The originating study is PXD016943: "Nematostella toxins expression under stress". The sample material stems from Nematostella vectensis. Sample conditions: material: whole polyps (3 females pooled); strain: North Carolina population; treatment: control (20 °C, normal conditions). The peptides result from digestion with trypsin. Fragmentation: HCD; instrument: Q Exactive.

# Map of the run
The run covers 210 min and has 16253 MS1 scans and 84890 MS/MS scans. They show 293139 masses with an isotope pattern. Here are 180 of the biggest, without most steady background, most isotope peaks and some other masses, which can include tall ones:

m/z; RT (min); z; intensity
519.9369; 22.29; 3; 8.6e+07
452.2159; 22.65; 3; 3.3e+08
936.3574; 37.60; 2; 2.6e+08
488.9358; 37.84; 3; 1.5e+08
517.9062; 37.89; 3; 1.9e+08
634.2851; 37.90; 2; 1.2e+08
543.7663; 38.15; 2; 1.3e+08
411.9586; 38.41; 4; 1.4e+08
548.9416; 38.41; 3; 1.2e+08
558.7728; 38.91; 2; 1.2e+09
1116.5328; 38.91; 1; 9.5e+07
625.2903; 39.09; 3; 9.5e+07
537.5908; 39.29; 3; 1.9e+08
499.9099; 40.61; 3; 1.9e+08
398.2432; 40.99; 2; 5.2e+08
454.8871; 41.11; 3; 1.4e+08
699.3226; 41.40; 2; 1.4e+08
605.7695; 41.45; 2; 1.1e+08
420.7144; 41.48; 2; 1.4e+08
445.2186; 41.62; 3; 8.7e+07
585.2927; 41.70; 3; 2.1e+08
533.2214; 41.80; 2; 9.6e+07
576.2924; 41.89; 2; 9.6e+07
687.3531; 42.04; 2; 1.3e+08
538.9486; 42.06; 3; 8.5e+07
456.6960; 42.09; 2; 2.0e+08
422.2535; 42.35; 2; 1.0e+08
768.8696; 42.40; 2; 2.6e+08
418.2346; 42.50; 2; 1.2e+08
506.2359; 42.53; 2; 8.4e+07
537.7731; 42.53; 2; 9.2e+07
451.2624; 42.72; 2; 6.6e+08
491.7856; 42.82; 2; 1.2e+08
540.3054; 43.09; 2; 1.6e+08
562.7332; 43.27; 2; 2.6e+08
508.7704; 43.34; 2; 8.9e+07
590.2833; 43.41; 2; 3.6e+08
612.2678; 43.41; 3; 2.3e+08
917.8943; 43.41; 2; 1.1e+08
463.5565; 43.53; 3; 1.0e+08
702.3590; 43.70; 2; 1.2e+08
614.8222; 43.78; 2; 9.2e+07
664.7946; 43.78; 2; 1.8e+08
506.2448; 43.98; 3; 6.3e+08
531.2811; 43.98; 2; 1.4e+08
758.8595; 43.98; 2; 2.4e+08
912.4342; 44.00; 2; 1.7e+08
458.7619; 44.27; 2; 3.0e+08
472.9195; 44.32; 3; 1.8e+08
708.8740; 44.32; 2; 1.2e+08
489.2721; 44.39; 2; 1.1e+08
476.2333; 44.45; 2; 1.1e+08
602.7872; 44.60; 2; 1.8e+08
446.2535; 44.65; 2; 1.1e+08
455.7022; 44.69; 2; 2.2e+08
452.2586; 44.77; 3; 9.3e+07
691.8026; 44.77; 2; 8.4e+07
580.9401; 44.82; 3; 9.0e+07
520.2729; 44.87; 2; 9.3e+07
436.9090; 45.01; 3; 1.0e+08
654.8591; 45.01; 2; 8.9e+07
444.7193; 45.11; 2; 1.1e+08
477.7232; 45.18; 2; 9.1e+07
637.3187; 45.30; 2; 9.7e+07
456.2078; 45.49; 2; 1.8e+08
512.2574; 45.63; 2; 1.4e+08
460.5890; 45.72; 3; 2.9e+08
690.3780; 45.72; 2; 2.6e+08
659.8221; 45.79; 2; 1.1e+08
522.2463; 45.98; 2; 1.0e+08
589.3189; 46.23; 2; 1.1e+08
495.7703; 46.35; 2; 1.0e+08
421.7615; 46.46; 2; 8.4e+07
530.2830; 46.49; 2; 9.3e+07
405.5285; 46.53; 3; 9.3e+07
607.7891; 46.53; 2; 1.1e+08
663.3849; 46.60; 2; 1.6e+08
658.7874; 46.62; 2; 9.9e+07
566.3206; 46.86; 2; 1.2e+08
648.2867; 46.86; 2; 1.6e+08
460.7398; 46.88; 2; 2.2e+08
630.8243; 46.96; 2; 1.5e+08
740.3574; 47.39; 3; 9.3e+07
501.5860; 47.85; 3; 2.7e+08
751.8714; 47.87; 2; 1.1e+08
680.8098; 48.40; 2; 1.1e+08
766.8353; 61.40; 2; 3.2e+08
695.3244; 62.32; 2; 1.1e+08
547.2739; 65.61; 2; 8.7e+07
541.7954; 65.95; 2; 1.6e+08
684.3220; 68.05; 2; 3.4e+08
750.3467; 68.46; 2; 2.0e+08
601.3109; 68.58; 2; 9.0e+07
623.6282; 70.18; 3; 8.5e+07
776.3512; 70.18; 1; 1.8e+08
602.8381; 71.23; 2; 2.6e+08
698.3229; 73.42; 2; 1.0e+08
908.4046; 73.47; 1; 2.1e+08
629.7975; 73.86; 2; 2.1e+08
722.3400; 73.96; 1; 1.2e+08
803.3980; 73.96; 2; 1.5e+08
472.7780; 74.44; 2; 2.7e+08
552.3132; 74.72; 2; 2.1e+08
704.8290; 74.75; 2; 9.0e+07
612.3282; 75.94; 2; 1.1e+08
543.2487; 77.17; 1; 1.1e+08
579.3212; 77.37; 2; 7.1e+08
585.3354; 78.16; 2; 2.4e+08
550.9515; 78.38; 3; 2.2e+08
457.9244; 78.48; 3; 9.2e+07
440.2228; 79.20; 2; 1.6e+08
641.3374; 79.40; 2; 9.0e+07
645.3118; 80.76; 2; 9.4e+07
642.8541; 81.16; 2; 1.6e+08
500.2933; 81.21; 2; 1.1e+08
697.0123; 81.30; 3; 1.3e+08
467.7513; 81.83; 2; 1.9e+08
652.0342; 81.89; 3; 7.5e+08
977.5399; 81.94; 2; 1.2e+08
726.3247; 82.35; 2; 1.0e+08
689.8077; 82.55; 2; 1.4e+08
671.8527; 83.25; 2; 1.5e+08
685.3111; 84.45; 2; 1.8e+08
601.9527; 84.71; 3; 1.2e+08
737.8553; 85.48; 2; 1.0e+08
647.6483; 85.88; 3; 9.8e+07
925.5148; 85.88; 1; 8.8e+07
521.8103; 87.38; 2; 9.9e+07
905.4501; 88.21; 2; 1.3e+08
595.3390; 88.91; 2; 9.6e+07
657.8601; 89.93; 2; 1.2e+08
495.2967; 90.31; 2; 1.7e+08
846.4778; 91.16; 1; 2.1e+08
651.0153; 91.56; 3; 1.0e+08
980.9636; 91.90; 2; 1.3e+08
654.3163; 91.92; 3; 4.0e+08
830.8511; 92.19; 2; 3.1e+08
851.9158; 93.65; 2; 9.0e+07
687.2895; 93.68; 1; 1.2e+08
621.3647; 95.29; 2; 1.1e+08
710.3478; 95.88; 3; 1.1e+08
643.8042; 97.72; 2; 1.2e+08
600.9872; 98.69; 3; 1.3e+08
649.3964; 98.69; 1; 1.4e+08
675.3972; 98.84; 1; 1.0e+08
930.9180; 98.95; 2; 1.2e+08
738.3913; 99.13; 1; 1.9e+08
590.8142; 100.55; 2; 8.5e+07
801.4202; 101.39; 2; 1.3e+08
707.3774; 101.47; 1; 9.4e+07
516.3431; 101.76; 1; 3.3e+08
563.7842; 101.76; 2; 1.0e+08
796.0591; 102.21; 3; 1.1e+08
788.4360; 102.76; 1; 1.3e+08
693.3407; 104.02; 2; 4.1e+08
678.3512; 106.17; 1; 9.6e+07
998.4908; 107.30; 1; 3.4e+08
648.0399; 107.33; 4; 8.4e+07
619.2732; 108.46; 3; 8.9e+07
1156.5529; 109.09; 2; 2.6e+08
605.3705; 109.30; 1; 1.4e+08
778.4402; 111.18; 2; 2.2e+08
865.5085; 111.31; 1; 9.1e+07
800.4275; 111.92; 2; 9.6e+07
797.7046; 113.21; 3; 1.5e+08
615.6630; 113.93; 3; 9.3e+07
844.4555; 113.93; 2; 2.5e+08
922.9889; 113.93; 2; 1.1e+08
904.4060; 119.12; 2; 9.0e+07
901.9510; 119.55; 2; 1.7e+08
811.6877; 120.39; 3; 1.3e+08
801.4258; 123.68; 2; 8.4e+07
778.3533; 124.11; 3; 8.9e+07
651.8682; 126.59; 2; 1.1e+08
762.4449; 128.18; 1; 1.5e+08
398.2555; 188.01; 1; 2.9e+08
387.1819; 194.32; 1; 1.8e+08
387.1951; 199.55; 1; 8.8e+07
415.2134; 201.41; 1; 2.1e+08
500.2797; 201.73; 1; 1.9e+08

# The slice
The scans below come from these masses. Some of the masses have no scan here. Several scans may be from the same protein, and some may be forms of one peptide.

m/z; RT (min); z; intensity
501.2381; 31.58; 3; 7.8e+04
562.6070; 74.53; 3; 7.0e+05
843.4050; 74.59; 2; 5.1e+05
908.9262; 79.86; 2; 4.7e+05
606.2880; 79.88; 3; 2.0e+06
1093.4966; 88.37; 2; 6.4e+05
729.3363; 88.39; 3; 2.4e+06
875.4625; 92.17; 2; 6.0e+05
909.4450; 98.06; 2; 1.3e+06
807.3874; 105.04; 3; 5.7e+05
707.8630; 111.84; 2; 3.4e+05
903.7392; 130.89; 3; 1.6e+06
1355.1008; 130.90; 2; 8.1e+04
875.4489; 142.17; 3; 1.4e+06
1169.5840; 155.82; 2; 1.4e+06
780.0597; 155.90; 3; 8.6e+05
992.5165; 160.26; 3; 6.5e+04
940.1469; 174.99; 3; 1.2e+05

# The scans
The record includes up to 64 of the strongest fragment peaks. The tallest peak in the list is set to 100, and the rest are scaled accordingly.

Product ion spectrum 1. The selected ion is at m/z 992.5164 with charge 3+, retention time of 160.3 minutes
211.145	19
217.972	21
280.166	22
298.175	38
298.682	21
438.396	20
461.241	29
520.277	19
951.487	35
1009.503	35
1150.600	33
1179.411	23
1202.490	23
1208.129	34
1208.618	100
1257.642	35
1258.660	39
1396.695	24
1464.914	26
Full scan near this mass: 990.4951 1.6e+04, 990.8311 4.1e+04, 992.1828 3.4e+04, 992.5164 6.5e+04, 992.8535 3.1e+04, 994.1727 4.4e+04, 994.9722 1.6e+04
Peptide: SPLYVDGLLDGIEALVNDC(+57.02)NFPQLRR with an M+1 precursor
Assignment confidence: 0.60
Other candidates: none
Protein: non-specific serine/threonine protein kinase (NEMVEDRAFT_v1g10896, A7SW88), if the peptide is right
Annotation: 280.166 (b3-H2O) | 298.175 (b3) | 461.241 (b4) | 951.487 (y16++) | 1150.600 (y20++) | 1208.129 (y21++) | 1257.642 (y22++)

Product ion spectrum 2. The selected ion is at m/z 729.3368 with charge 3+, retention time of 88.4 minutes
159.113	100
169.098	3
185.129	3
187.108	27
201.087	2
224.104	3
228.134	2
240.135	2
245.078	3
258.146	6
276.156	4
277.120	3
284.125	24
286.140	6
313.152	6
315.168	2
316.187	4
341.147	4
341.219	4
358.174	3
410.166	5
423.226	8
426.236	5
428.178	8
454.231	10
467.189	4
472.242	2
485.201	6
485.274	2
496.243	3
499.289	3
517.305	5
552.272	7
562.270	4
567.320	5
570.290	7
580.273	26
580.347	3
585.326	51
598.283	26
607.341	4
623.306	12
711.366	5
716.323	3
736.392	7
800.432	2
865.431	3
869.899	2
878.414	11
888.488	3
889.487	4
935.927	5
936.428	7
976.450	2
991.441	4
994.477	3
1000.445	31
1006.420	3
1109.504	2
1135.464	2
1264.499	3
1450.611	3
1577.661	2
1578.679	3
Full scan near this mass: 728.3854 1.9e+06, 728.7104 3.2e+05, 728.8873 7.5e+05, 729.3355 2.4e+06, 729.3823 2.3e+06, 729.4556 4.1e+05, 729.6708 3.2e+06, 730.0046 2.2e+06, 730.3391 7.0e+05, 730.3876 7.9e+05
Peptide: SVEDERPYTDEELAEFEK
Assignment confidence: 0.99
Other candidates: none
Protein: EF-hand domain-containing protein (NEMVEDRAFT_v1g98857, A7RZI2)
Annotation: 159.113 (a2) | 169.098 (b2-H2O) | 185.129 (int(LA)) | 187.108 (b2) | 201.087 (int(AE)) | 245.078 (int(ED)) | 258.146 (y2-H2O) | 276.156 (y2) | 277.120 (int(EF)) | 423.226 (y3) | 552.272 (y4) | 623.306 (y5) | 716.323 (b6) | 736.392 (y6) | 865.431 (y7) | 869.899 (y14-NH3++) | 878.414 (y14++) | 935.927 (y15++) | 936.428 (y15++ iso1) | 976.450 (b8) | 991.441 (y16-H2O++) | 994.477 (y8) | 1000.445 (y16++) | 1109.504 (y9) | 1450.611 (b12)

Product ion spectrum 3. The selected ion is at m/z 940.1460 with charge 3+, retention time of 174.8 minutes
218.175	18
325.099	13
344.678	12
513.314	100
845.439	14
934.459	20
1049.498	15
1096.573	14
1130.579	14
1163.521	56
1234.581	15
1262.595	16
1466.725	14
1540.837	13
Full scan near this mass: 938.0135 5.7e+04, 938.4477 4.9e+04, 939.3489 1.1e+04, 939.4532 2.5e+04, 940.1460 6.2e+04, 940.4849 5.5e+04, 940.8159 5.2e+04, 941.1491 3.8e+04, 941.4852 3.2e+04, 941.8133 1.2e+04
Peptide: SPLYVDGLLDGIEALVNDC(+57.02)NFPQLR
Assignment confidence: 0.90
Other candidates: none
Protein: non-specific serine/threonine protein kinase (NEMVEDRAFT_v1g10896, A7SW88)
Annotation: 513.314 (y4) | 845.439 (b8) | 934.459 (y7) | 1049.498 (y8) | 1130.579 (b11) | 1163.521 (y9) | 1262.595 (y10)

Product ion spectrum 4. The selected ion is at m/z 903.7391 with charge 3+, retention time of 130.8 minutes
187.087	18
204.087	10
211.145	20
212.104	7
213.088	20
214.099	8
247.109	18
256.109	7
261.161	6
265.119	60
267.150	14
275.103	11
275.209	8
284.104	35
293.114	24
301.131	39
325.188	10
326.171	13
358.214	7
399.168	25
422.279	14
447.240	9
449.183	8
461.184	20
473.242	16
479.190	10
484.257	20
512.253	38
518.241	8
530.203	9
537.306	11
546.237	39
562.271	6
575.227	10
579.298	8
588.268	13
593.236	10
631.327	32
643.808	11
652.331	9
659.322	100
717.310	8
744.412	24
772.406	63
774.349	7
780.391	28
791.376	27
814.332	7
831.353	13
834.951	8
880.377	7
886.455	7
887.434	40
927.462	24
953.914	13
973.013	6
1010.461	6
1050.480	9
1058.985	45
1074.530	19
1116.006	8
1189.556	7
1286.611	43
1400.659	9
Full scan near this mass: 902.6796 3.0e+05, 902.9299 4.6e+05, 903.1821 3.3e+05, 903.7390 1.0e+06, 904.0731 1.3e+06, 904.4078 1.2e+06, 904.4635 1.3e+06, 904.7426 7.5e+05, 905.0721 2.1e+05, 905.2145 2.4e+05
Peptide: EYWNPLFDDENPDFFGADDFKK
Assignment confidence: 0.99
Other candidates: none
Protein: EF-hand domain-containing protein (NEMVEDRAFT_v1g98857, A7RZI2)
Annotation: 265.119 (a2) | 275.103 (b2-H2O) | 275.209 (y2) | 293.114 (b2) | 325.188 (int(NPL)) | 358.214 (int(PLF)) | 422.279 (y3) | 461.184 (b3-H2O) | 473.242 (int(PLFD)) | 479.190 (b3) | 537.306 (y4) | 575.227 (b4-H2O) | 588.268 (int(PLFDD)) | 593.236 (b4) | 643.808 (y11++) | 652.331 (y5) | 717.310 (int(PLFDDE)) | 780.391 (y7) | 880.377 (y15++) | 927.462 (y8) | 953.914 (y16++) | 1010.461 (y17++) | 1050.480 (y18-NH3++) | 1058.985 (y18++) | 1074.530 (y9) | 1116.006 (y19++) | 1189.556 (y10) | 1286.611 (y11) | 1400.659 (y12)

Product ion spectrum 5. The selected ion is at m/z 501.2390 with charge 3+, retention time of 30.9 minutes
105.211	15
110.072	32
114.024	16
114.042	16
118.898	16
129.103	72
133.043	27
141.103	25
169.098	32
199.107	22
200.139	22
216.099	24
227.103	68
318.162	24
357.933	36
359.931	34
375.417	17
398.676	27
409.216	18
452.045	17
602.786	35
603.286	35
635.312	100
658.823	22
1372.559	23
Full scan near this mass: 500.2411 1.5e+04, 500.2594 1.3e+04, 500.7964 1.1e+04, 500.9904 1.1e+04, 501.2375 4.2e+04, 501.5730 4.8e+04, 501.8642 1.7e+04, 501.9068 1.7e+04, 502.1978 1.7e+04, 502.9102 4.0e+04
Peptide: APEPNKDDPEYAR
Assignment confidence: 0.90
Other candidates: none
Protein: EF-hand domain-containing protein (NEMVEDRAFT_v1g98857, A7RZI2)
Annotation: 141.103 (a2) | 169.098 (b2) | 318.162 (y5++) | 602.786 (y10++) | 603.286 (y10++ iso1) | 635.312 (y5)

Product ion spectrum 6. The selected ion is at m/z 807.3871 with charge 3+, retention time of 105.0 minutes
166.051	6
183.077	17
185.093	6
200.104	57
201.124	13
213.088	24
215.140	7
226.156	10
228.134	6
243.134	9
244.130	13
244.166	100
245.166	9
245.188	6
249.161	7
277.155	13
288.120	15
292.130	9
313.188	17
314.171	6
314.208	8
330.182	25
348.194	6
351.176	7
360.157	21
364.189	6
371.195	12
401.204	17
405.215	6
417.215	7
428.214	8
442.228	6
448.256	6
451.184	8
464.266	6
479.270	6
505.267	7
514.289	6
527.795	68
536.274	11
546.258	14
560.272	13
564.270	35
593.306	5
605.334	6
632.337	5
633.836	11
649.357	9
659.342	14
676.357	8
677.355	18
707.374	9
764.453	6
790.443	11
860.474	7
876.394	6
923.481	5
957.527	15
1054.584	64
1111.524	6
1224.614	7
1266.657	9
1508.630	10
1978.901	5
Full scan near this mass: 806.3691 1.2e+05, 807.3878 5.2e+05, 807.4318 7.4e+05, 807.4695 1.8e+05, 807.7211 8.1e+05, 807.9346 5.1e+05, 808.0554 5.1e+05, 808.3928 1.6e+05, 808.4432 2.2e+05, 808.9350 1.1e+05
Peptide: AQLEQVWEESDGLDAKDFDPK
Assignment confidence: 0.90
Other candidates: none
Protein: EF-hand domain-containing protein (NEMVEDRAFT_v1g98857, A7RZI2)
Annotation: 183.077 (b2-NH3) | 200.104 (b2) | 226.156 (y2-H2O) | 244.166 (y2) | 313.188 (b3) | 360.157 (int(FDP)) | 371.195 (int(QLE)) | 442.228 (b4) | 876.394 (y15++) | 1978.901 (y17)

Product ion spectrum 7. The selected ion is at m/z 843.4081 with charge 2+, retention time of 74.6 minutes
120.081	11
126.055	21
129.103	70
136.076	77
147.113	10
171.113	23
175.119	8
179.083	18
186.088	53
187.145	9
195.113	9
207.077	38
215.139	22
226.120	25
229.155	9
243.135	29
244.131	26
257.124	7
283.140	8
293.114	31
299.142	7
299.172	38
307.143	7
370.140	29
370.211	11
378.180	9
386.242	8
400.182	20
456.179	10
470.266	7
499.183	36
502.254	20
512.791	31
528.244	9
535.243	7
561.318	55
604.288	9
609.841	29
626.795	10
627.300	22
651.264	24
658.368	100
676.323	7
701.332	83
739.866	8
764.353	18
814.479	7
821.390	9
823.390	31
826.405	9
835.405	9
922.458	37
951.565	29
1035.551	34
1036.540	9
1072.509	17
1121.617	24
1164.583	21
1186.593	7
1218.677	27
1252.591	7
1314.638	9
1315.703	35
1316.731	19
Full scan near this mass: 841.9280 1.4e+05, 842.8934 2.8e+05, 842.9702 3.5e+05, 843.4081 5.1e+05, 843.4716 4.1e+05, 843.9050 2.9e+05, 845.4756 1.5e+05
Peptide: YDDKEIVFNC(+57.02)VQR
Assignment confidence: 0.99
Other candidates: none
Protein: Glutathione S-transferase 3, mitochondrial (NEMVEDRAFT_v1g240887, A7RV33)
Annotation: 120.081 (Imm-F) | 136.076 (Imm-Y) | 175.119 (y1) | 651.264 (b5) | 676.323 (y5) | 764.353 (b6) | 823.390 (y6) | 922.458 (y7) | 1035.551 (y8) | 1164.583 (y9)

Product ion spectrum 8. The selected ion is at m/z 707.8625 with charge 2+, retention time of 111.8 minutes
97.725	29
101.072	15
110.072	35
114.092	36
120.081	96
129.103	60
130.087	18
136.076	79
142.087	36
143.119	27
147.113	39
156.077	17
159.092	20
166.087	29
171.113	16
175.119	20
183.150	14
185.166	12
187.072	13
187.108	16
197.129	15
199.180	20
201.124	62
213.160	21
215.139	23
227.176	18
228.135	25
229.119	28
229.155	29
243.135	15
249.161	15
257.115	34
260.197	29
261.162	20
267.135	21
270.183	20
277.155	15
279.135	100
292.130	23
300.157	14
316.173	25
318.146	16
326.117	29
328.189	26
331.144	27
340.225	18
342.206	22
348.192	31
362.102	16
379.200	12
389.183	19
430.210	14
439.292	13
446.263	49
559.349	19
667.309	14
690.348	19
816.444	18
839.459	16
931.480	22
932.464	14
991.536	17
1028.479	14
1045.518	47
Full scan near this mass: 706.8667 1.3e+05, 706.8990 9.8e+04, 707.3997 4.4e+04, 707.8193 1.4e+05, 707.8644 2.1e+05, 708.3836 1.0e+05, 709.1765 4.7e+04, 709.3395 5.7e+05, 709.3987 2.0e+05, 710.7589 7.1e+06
Peptide: (+42.01)-VDLNDEQIGELK
Assignment confidence: 0.99
Other candidates: none
Protein: EF-hand domain-containing protein (NEMVEDRAFT_v1g160631, A7RMQ1)
Annotation: 101.072 (Imm-Q) | 114.092 (a1) | 129.103 (y1-H2O) | 130.087 (y1-NH3) | 142.087 (b1) | 147.113 (y1) | 229.119 (a2) | 257.115 (b2) | 260.197 (y2) | 300.157 (int(IGE)) | 342.206 (a3) | 446.263 (y4) | 559.349 (y5) | 816.444 (y7) | 931.480 (y8) | 1028.479 (y9-NH3) | 1045.518 (y9)

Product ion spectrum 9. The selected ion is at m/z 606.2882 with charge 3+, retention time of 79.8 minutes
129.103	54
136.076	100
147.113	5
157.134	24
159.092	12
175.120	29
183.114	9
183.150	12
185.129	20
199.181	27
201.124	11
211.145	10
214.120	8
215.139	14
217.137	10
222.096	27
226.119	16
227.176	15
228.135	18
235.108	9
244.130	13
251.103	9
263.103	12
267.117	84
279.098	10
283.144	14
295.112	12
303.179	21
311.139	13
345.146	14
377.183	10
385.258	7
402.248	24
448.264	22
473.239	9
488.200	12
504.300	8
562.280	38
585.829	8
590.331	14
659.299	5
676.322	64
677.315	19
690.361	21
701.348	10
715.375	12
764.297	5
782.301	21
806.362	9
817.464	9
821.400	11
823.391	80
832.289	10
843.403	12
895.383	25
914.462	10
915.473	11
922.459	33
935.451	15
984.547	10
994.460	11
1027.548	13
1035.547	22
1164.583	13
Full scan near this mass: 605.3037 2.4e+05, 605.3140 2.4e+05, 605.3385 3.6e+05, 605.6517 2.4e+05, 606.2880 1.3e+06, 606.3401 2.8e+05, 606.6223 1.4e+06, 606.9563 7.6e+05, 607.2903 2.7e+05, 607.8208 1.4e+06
Compared with scan 7, this peptide measures about 131.04 Da heavier. Recurring here: scan 7's y1, y5, y6, y7, y8 and y9. Moved by the same mass: scan 7's b5 to 782.301 (b6 here), b6 to 895.383 (b7 here).
Peptide: MYDDKEIVFNC(+57.02)VQR
Assignment confidence: 0.99
Other candidates: none
Protein: Glutathione S-transferase 3, mitochondrial (NEMVEDRAFT_v1g240887, A7RV33)
Annotation: 136.076 (Imm-Y) | 175.120 (y1) | 228.135 (int(VQ)) | 244.130 (int(DK)) | 251.103 (int(YD-CO)) | 267.117 (a2) | 279.098 (int(YD)) | 295.112 (b2) | 303.179 (y2) | 402.248 (y3) | 488.200 (int(DDKE)) | 562.280 (y4) | 659.299 (y5-NH3) | 676.322 (y5) | 764.297 (b6-H2O) | 782.301 (b6) | 806.362 (y6-NH3) | 823.391 (y6) | 843.403 (y13++) | 895.383 (b7) | 922.459 (y7) | 994.460 (b8) | 1035.547 (y8) | 1164.583 (y9)

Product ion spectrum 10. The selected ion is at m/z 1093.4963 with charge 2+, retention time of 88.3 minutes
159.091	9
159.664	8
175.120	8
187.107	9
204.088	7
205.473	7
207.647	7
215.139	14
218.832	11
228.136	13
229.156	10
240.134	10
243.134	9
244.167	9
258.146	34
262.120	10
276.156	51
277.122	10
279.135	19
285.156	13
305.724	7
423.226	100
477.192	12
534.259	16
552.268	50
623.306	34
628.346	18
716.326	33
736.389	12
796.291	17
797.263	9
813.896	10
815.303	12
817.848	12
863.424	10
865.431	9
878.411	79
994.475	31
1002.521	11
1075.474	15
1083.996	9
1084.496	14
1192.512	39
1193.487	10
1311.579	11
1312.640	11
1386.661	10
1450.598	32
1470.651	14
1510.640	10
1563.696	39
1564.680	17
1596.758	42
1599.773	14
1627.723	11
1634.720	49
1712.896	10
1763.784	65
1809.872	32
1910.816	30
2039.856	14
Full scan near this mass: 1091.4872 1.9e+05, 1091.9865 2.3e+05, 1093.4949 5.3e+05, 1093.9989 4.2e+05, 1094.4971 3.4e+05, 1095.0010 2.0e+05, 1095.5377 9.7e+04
Same neutral mass as scan 2, in a different charge state and at about the same time. Shared peaks include that scan's y2, y3, y4, y5, y6, y7, y8 and y14++.
Peptide: SVEDERPYTDEELAEFEK
Assignment confidence: 0.99
Other candidates: none
Protein: EF-hand domain-containing protein (NEMVEDRAFT_v1g98857, A7RZI2)
Annotation: 187.107 (b2) | 215.139 (int(EL-CO)) | 243.134 (int(EL)) | 258.146 (y2-H2O) | 276.156 (y2) | 423.226 (y3) | 534.259 (y4-H2O) | 552.268 (y4) | 623.306 (y5) | 716.326 (b6) | 736.389 (y6) | 813.896 (y13++) | 817.848 (b14++) | 865.431 (y7) | 878.411 (y14++) | 994.475 (y8) | 1084.496 (precursor-H2O++) | 1192.512 (b10) | 1450.598 (b12) | 1470.651 (y12) | 1563.696 (b13) | 1634.720 (b14) | 1763.784 (b15) | 1910.816 (b16) | 2039.856 (b17)

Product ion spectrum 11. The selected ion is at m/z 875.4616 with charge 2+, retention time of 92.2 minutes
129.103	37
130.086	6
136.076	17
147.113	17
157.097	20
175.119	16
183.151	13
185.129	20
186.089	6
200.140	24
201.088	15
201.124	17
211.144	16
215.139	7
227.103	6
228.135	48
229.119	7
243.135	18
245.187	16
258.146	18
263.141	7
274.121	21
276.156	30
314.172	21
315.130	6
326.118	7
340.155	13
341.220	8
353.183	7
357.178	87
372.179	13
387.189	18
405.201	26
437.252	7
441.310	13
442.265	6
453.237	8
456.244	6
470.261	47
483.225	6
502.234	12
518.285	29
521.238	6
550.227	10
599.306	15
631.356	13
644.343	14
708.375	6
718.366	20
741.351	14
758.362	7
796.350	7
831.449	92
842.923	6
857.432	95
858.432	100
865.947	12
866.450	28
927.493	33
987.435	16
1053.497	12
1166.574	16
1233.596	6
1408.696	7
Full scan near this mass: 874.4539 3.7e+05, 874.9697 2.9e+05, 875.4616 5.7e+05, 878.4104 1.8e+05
Peptide: QVIEILEKDEDYVR with an M+1 precursor
Assignment confidence: 0.98
Other candidates: none
Protein: EF-hand domain-containing protein (NEMVEDRAFT_v1g98857, A7RZI2)
Annotation: 136.076 (Imm-Y) | 175.119 (y1) | 200.140 (a2) | 228.135 (b2) | 341.220 (b3) | 437.252 (y3) | 442.265 (a4) | 453.237 (b4-NH3) | 470.261 (b4) | 796.350 (y6) | 865.947 (precursor-H2O++) | 866.450 (precursor-NH3++) | 1053.497 (y8) | 1166.574 (y9) | 1408.696 (y11)

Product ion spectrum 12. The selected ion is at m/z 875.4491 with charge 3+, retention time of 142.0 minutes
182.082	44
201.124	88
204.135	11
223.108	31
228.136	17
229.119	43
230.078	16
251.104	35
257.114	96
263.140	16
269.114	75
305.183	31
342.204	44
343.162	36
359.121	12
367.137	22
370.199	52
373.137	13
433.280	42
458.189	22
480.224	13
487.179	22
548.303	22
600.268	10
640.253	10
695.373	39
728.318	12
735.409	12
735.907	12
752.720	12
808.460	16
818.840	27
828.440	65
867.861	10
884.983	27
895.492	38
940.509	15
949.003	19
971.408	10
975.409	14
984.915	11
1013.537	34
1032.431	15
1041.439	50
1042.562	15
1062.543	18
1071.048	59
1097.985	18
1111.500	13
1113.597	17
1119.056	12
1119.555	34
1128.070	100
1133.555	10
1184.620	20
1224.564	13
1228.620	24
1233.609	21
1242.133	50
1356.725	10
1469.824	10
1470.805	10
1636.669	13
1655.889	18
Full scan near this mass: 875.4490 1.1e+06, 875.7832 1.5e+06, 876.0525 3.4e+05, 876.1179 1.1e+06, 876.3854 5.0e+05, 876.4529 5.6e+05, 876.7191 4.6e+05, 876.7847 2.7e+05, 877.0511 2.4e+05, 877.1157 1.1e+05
Compared with scan 8, this peptide measures about 1209.62 Da heavier. Shared peaks include scan 8's b2. Shifted by that mass: scan 8's y1 to 1356.725 (y12 here), y2 to 1469.824 (y13 here), y4 to 1655.889 (y15 here).
Peptide: (+42.01)-VDLNDEQIGELKDAFSLFDKTGK
Assignment confidence: 0.99
Other candidates: none
Protein: EF-hand domain-containing protein (NEMVEDRAFT_v1g160631, A7RMQ1)
Annotation: 201.124 (int(SL)) | 204.135 (y2) | 228.136 (int(LN)) | 229.119 (a2) | 230.078 (int(ND)) | 257.114 (b2) | 305.183 (y3) | 342.204 (a3) | 343.162 (int(DLN)) | 359.121 (int(NDE)) | 370.199 (b3) | 373.137 (int(DEQ)) | 433.280 (y4) | 458.189 (int(DLND)) | 487.179 (int(NDEQ)) | 548.303 (y5) | 695.373 (y6) | 728.318 (b6) | 735.409 (y13++) | 735.907 (y13++ iso1) | 808.460 (y7) | 828.440 (y15++) | 884.983 (y16++) | 895.492 (y8) | 940.509 (y17-NH3++) | 949.003 (y17++) | 1013.537 (y18++) | 1042.562 (y9) | 1062.543 (y19-NH3++) | 1071.048 (y19++) | 1113.597 (y10) | 1119.056 (y20-H2O++) | 1119.555 (y20-NH3++) | 1128.070 (y20++) | 1184.620 (y21++) | 1228.620 (y11) | 1233.609 (y22-NH3++) | 1242.133 (y22++) | 1356.725 (y12) | 1469.824 (y13) | 1655.889 (y15)

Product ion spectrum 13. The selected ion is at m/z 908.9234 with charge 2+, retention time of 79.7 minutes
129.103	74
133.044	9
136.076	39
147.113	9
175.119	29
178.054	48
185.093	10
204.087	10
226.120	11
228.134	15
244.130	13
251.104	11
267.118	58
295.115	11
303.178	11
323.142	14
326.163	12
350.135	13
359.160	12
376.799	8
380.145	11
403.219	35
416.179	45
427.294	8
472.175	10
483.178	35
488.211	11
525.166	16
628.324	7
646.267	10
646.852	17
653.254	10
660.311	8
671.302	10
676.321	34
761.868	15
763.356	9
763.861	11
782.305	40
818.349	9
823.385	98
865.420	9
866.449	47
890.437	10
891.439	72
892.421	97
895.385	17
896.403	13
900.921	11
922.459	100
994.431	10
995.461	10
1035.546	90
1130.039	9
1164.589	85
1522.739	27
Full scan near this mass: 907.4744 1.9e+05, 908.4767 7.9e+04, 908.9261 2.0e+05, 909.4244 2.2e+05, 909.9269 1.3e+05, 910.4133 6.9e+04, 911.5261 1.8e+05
Same neutral mass as scan 9, at another charge and at about the same time. Shared peaks include that scan's b7, y1, y2, y5, y6, y7, y8 and y9.
Peptide: MYDDKEIVFNC(+57.02)VQR
Assignment confidence: 0.90
Other candidates: none
Protein: Glutathione S-transferase 3, mitochondrial (NEMVEDRAFT_v1g240887, A7RV33)
Annotation: 133.044 (Imm-C(cam)) | 136.076 (Imm-Y) | 175.119 (y1) | 228.134 (int(VQ)) | 244.130 (int(DK)) | 267.118 (a2) | 295.115 (b2) | 303.178 (y2) | 359.160 (int(DDK)) | 525.166 (b4) | 646.852 (y10++) | 653.254 (b5) | 676.321 (y5) | 761.868 (y12++) | 782.305 (b6) | 823.385 (y6) | 895.385 (b7) | 922.459 (y7) | 1035.546 (y8) | 1164.589 (y9) | 1522.739 (y12)

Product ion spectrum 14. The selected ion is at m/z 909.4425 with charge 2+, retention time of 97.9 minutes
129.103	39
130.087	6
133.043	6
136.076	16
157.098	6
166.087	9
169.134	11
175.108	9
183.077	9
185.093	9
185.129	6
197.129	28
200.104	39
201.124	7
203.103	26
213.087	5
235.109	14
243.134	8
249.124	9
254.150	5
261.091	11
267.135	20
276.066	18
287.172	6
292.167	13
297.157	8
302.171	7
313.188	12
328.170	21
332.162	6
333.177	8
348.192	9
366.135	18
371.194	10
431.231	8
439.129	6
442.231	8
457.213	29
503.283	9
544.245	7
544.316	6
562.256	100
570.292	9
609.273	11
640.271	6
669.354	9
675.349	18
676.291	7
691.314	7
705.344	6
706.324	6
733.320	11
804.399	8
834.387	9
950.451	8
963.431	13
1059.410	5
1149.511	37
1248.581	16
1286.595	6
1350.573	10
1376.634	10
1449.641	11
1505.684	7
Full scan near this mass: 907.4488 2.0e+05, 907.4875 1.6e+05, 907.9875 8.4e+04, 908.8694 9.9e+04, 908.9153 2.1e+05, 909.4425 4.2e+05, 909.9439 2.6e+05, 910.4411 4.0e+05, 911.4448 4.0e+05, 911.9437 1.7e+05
Against scan 6, this peptide measures about 602.27 Da lighter. The peaks in common include scan 6's b2, b3 and b4. Shifted by that mass: that scan's y17 to 1376.634 (y12 here).
Peptide: AQLEQVWEESDGLDAK
Assignment confidence: 0.99
Other candidates: none
Protein: EF-hand domain-containing protein (NEMVEDRAFT_v1g98857, A7RZI2)
Annotation: 129.103 (y1-H2O) | 130.087 (y1-NH3) | 183.077 (b2-NH3) | 200.104 (b2) | 201.124 (y2-NH3) | 313.188 (b3) | 333.177 (y3) | 371.194 (int(QLE)) | 442.231 (b4) | 503.283 (y5) | 544.245 (int(VWEE)) | 570.292 (b5) | 669.354 (b6) | 705.344 (y7) | 834.387 (y8) | 963.431 (y9) | 1149.511 (y10) | 1248.581 (y11) | 1376.634 (y12) | 1505.684 (y13)

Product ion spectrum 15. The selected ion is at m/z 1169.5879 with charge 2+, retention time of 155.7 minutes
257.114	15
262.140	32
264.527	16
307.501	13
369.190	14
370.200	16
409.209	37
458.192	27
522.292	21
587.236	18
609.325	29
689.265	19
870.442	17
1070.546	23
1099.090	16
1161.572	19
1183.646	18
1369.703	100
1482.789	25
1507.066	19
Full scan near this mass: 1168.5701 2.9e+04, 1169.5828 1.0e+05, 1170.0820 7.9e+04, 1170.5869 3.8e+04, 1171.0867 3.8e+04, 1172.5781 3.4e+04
Relative to scan 12, this peptide measures about 286.16 Da lighter. The peaks in common include that scan's b2 and b3. Moved by the same mass: that scan's y5 to 262.140 (y2 here), y6 to 409.209 (y3 here), y7 to 522.292 (y4 here), y8 to 609.325 (y5 here), y12 to 1070.546 (y9 here).
Peptide: (+42.01)-VDLNDEQIGELKDAFSLFDK
Assignment confidence: 0.99
Other candidates: none
Protein: EF-hand domain-containing protein (NEMVEDRAFT_v1g160631, A7RMQ1)
Annotation: 257.114 (b2) | 262.140 (y2) | 370.200 (b3) | 409.209 (y3) | 458.192 (int(DLND)) | 522.292 (y4) | 609.325 (y5) | 870.442 (y15++) | 1070.546 (y9) | 1183.646 (y10) | 1369.703 (y12) | 1482.789 (y13)

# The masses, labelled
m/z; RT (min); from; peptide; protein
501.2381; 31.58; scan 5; APEPNKDDPEYAR; EF-hand domain-containing protein (A7RZI2)
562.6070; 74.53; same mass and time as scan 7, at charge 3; YDDKEIVFNC(+57.02)VQR; Glutathione S-transferase 3, mitochondrial (A7RV33)
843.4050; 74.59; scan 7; YDDKEIVFNC(+57.02)VQR; Glutathione S-transferase 3, mitochondrial (A7RV33)
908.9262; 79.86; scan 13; MYDDKEIVFNC(+57.02)VQR; Glutathione S-transferase 3, mitochondrial (A7RV33)
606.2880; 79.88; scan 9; MYDDKEIVFNC(+57.02)VQR; Glutathione S-transferase 3, mitochondrial (A7RV33)
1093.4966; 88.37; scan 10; SVEDERPYTDEELAEFEK; EF-hand domain-containing protein (A7RZI2)
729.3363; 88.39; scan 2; SVEDERPYTDEELAEFEK; EF-hand domain-containing protein (A7RZI2)
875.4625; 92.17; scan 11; QVIEILEKDEDYVR with an M+1 precursor; EF-hand domain-containing protein (A7RZI2)
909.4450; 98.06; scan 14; AQLEQVWEESDGLDAK; EF-hand domain-containing protein (A7RZI2)
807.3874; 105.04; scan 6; AQLEQVWEESDGLDAKDFDPK; EF-hand domain-containing protein (A7RZI2)
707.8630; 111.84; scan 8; (+42.01)-VDLNDEQIGELK; EF-hand domain-containing protein (A7RMQ1)
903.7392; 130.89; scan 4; EYWNPLFDDENPDFFGADDFKK; EF-hand domain-containing protein (A7RZI2)
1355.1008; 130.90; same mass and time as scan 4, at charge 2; EYWNPLFDDENPDFFGADDFKK; EF-hand domain-containing protein (A7RZI2)
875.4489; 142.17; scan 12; (+42.01)-VDLNDEQIGELKDAFSLFDKTGK; EF-hand domain-containing protein (A7RMQ1)
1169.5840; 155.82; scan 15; (+42.01)-VDLNDEQIGELKDAFSLFDK; EF-hand domain-containing protein (A7RMQ1)
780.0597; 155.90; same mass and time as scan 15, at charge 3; (+42.01)-VDLNDEQIGELKDAFSLFDK; EF-hand domain-containing protein (A7RMQ1)
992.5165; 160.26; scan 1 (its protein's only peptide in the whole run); SPLYVDGLLDGIEALVNDC(+57.02)NFPQLRR with an M+1 precursor (uncertain); non-specific serine/threonine protein kinase (A7SW88), if the peptide is right (rests on one peptide)
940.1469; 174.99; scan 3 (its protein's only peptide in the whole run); SPLYVDGLLDGIEALVNDC(+57.02)NFPQLR; non-specific serine/threonine protein kinase (A7SW88) (rests on one peptide)

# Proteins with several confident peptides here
- Scans 2, 4, 5, 6, 10, 11 and 14: 6 peptides of EF-hand domain-containing protein (NEMVEDRAFT_v1g98857, A7RZI2). These scans cover residues 34-46, 50-63, 122-143, 214-234 and 322-339 of its 382 residues.
- Scans 7, 9 and 13: 2 peptides of Glutathione S-transferase 3, mitochondrial (NEMVEDRAFT_v1g240887, A7RV33). These scans cover residues 45-58 of its 139 residues.
- Scans 8, 12 and 15: 3 peptides of EF-hand domain-containing protein (NEMVEDRAFT_v1g160631, A7RMQ1). These scans cover residues 2-24 of its 144 residues.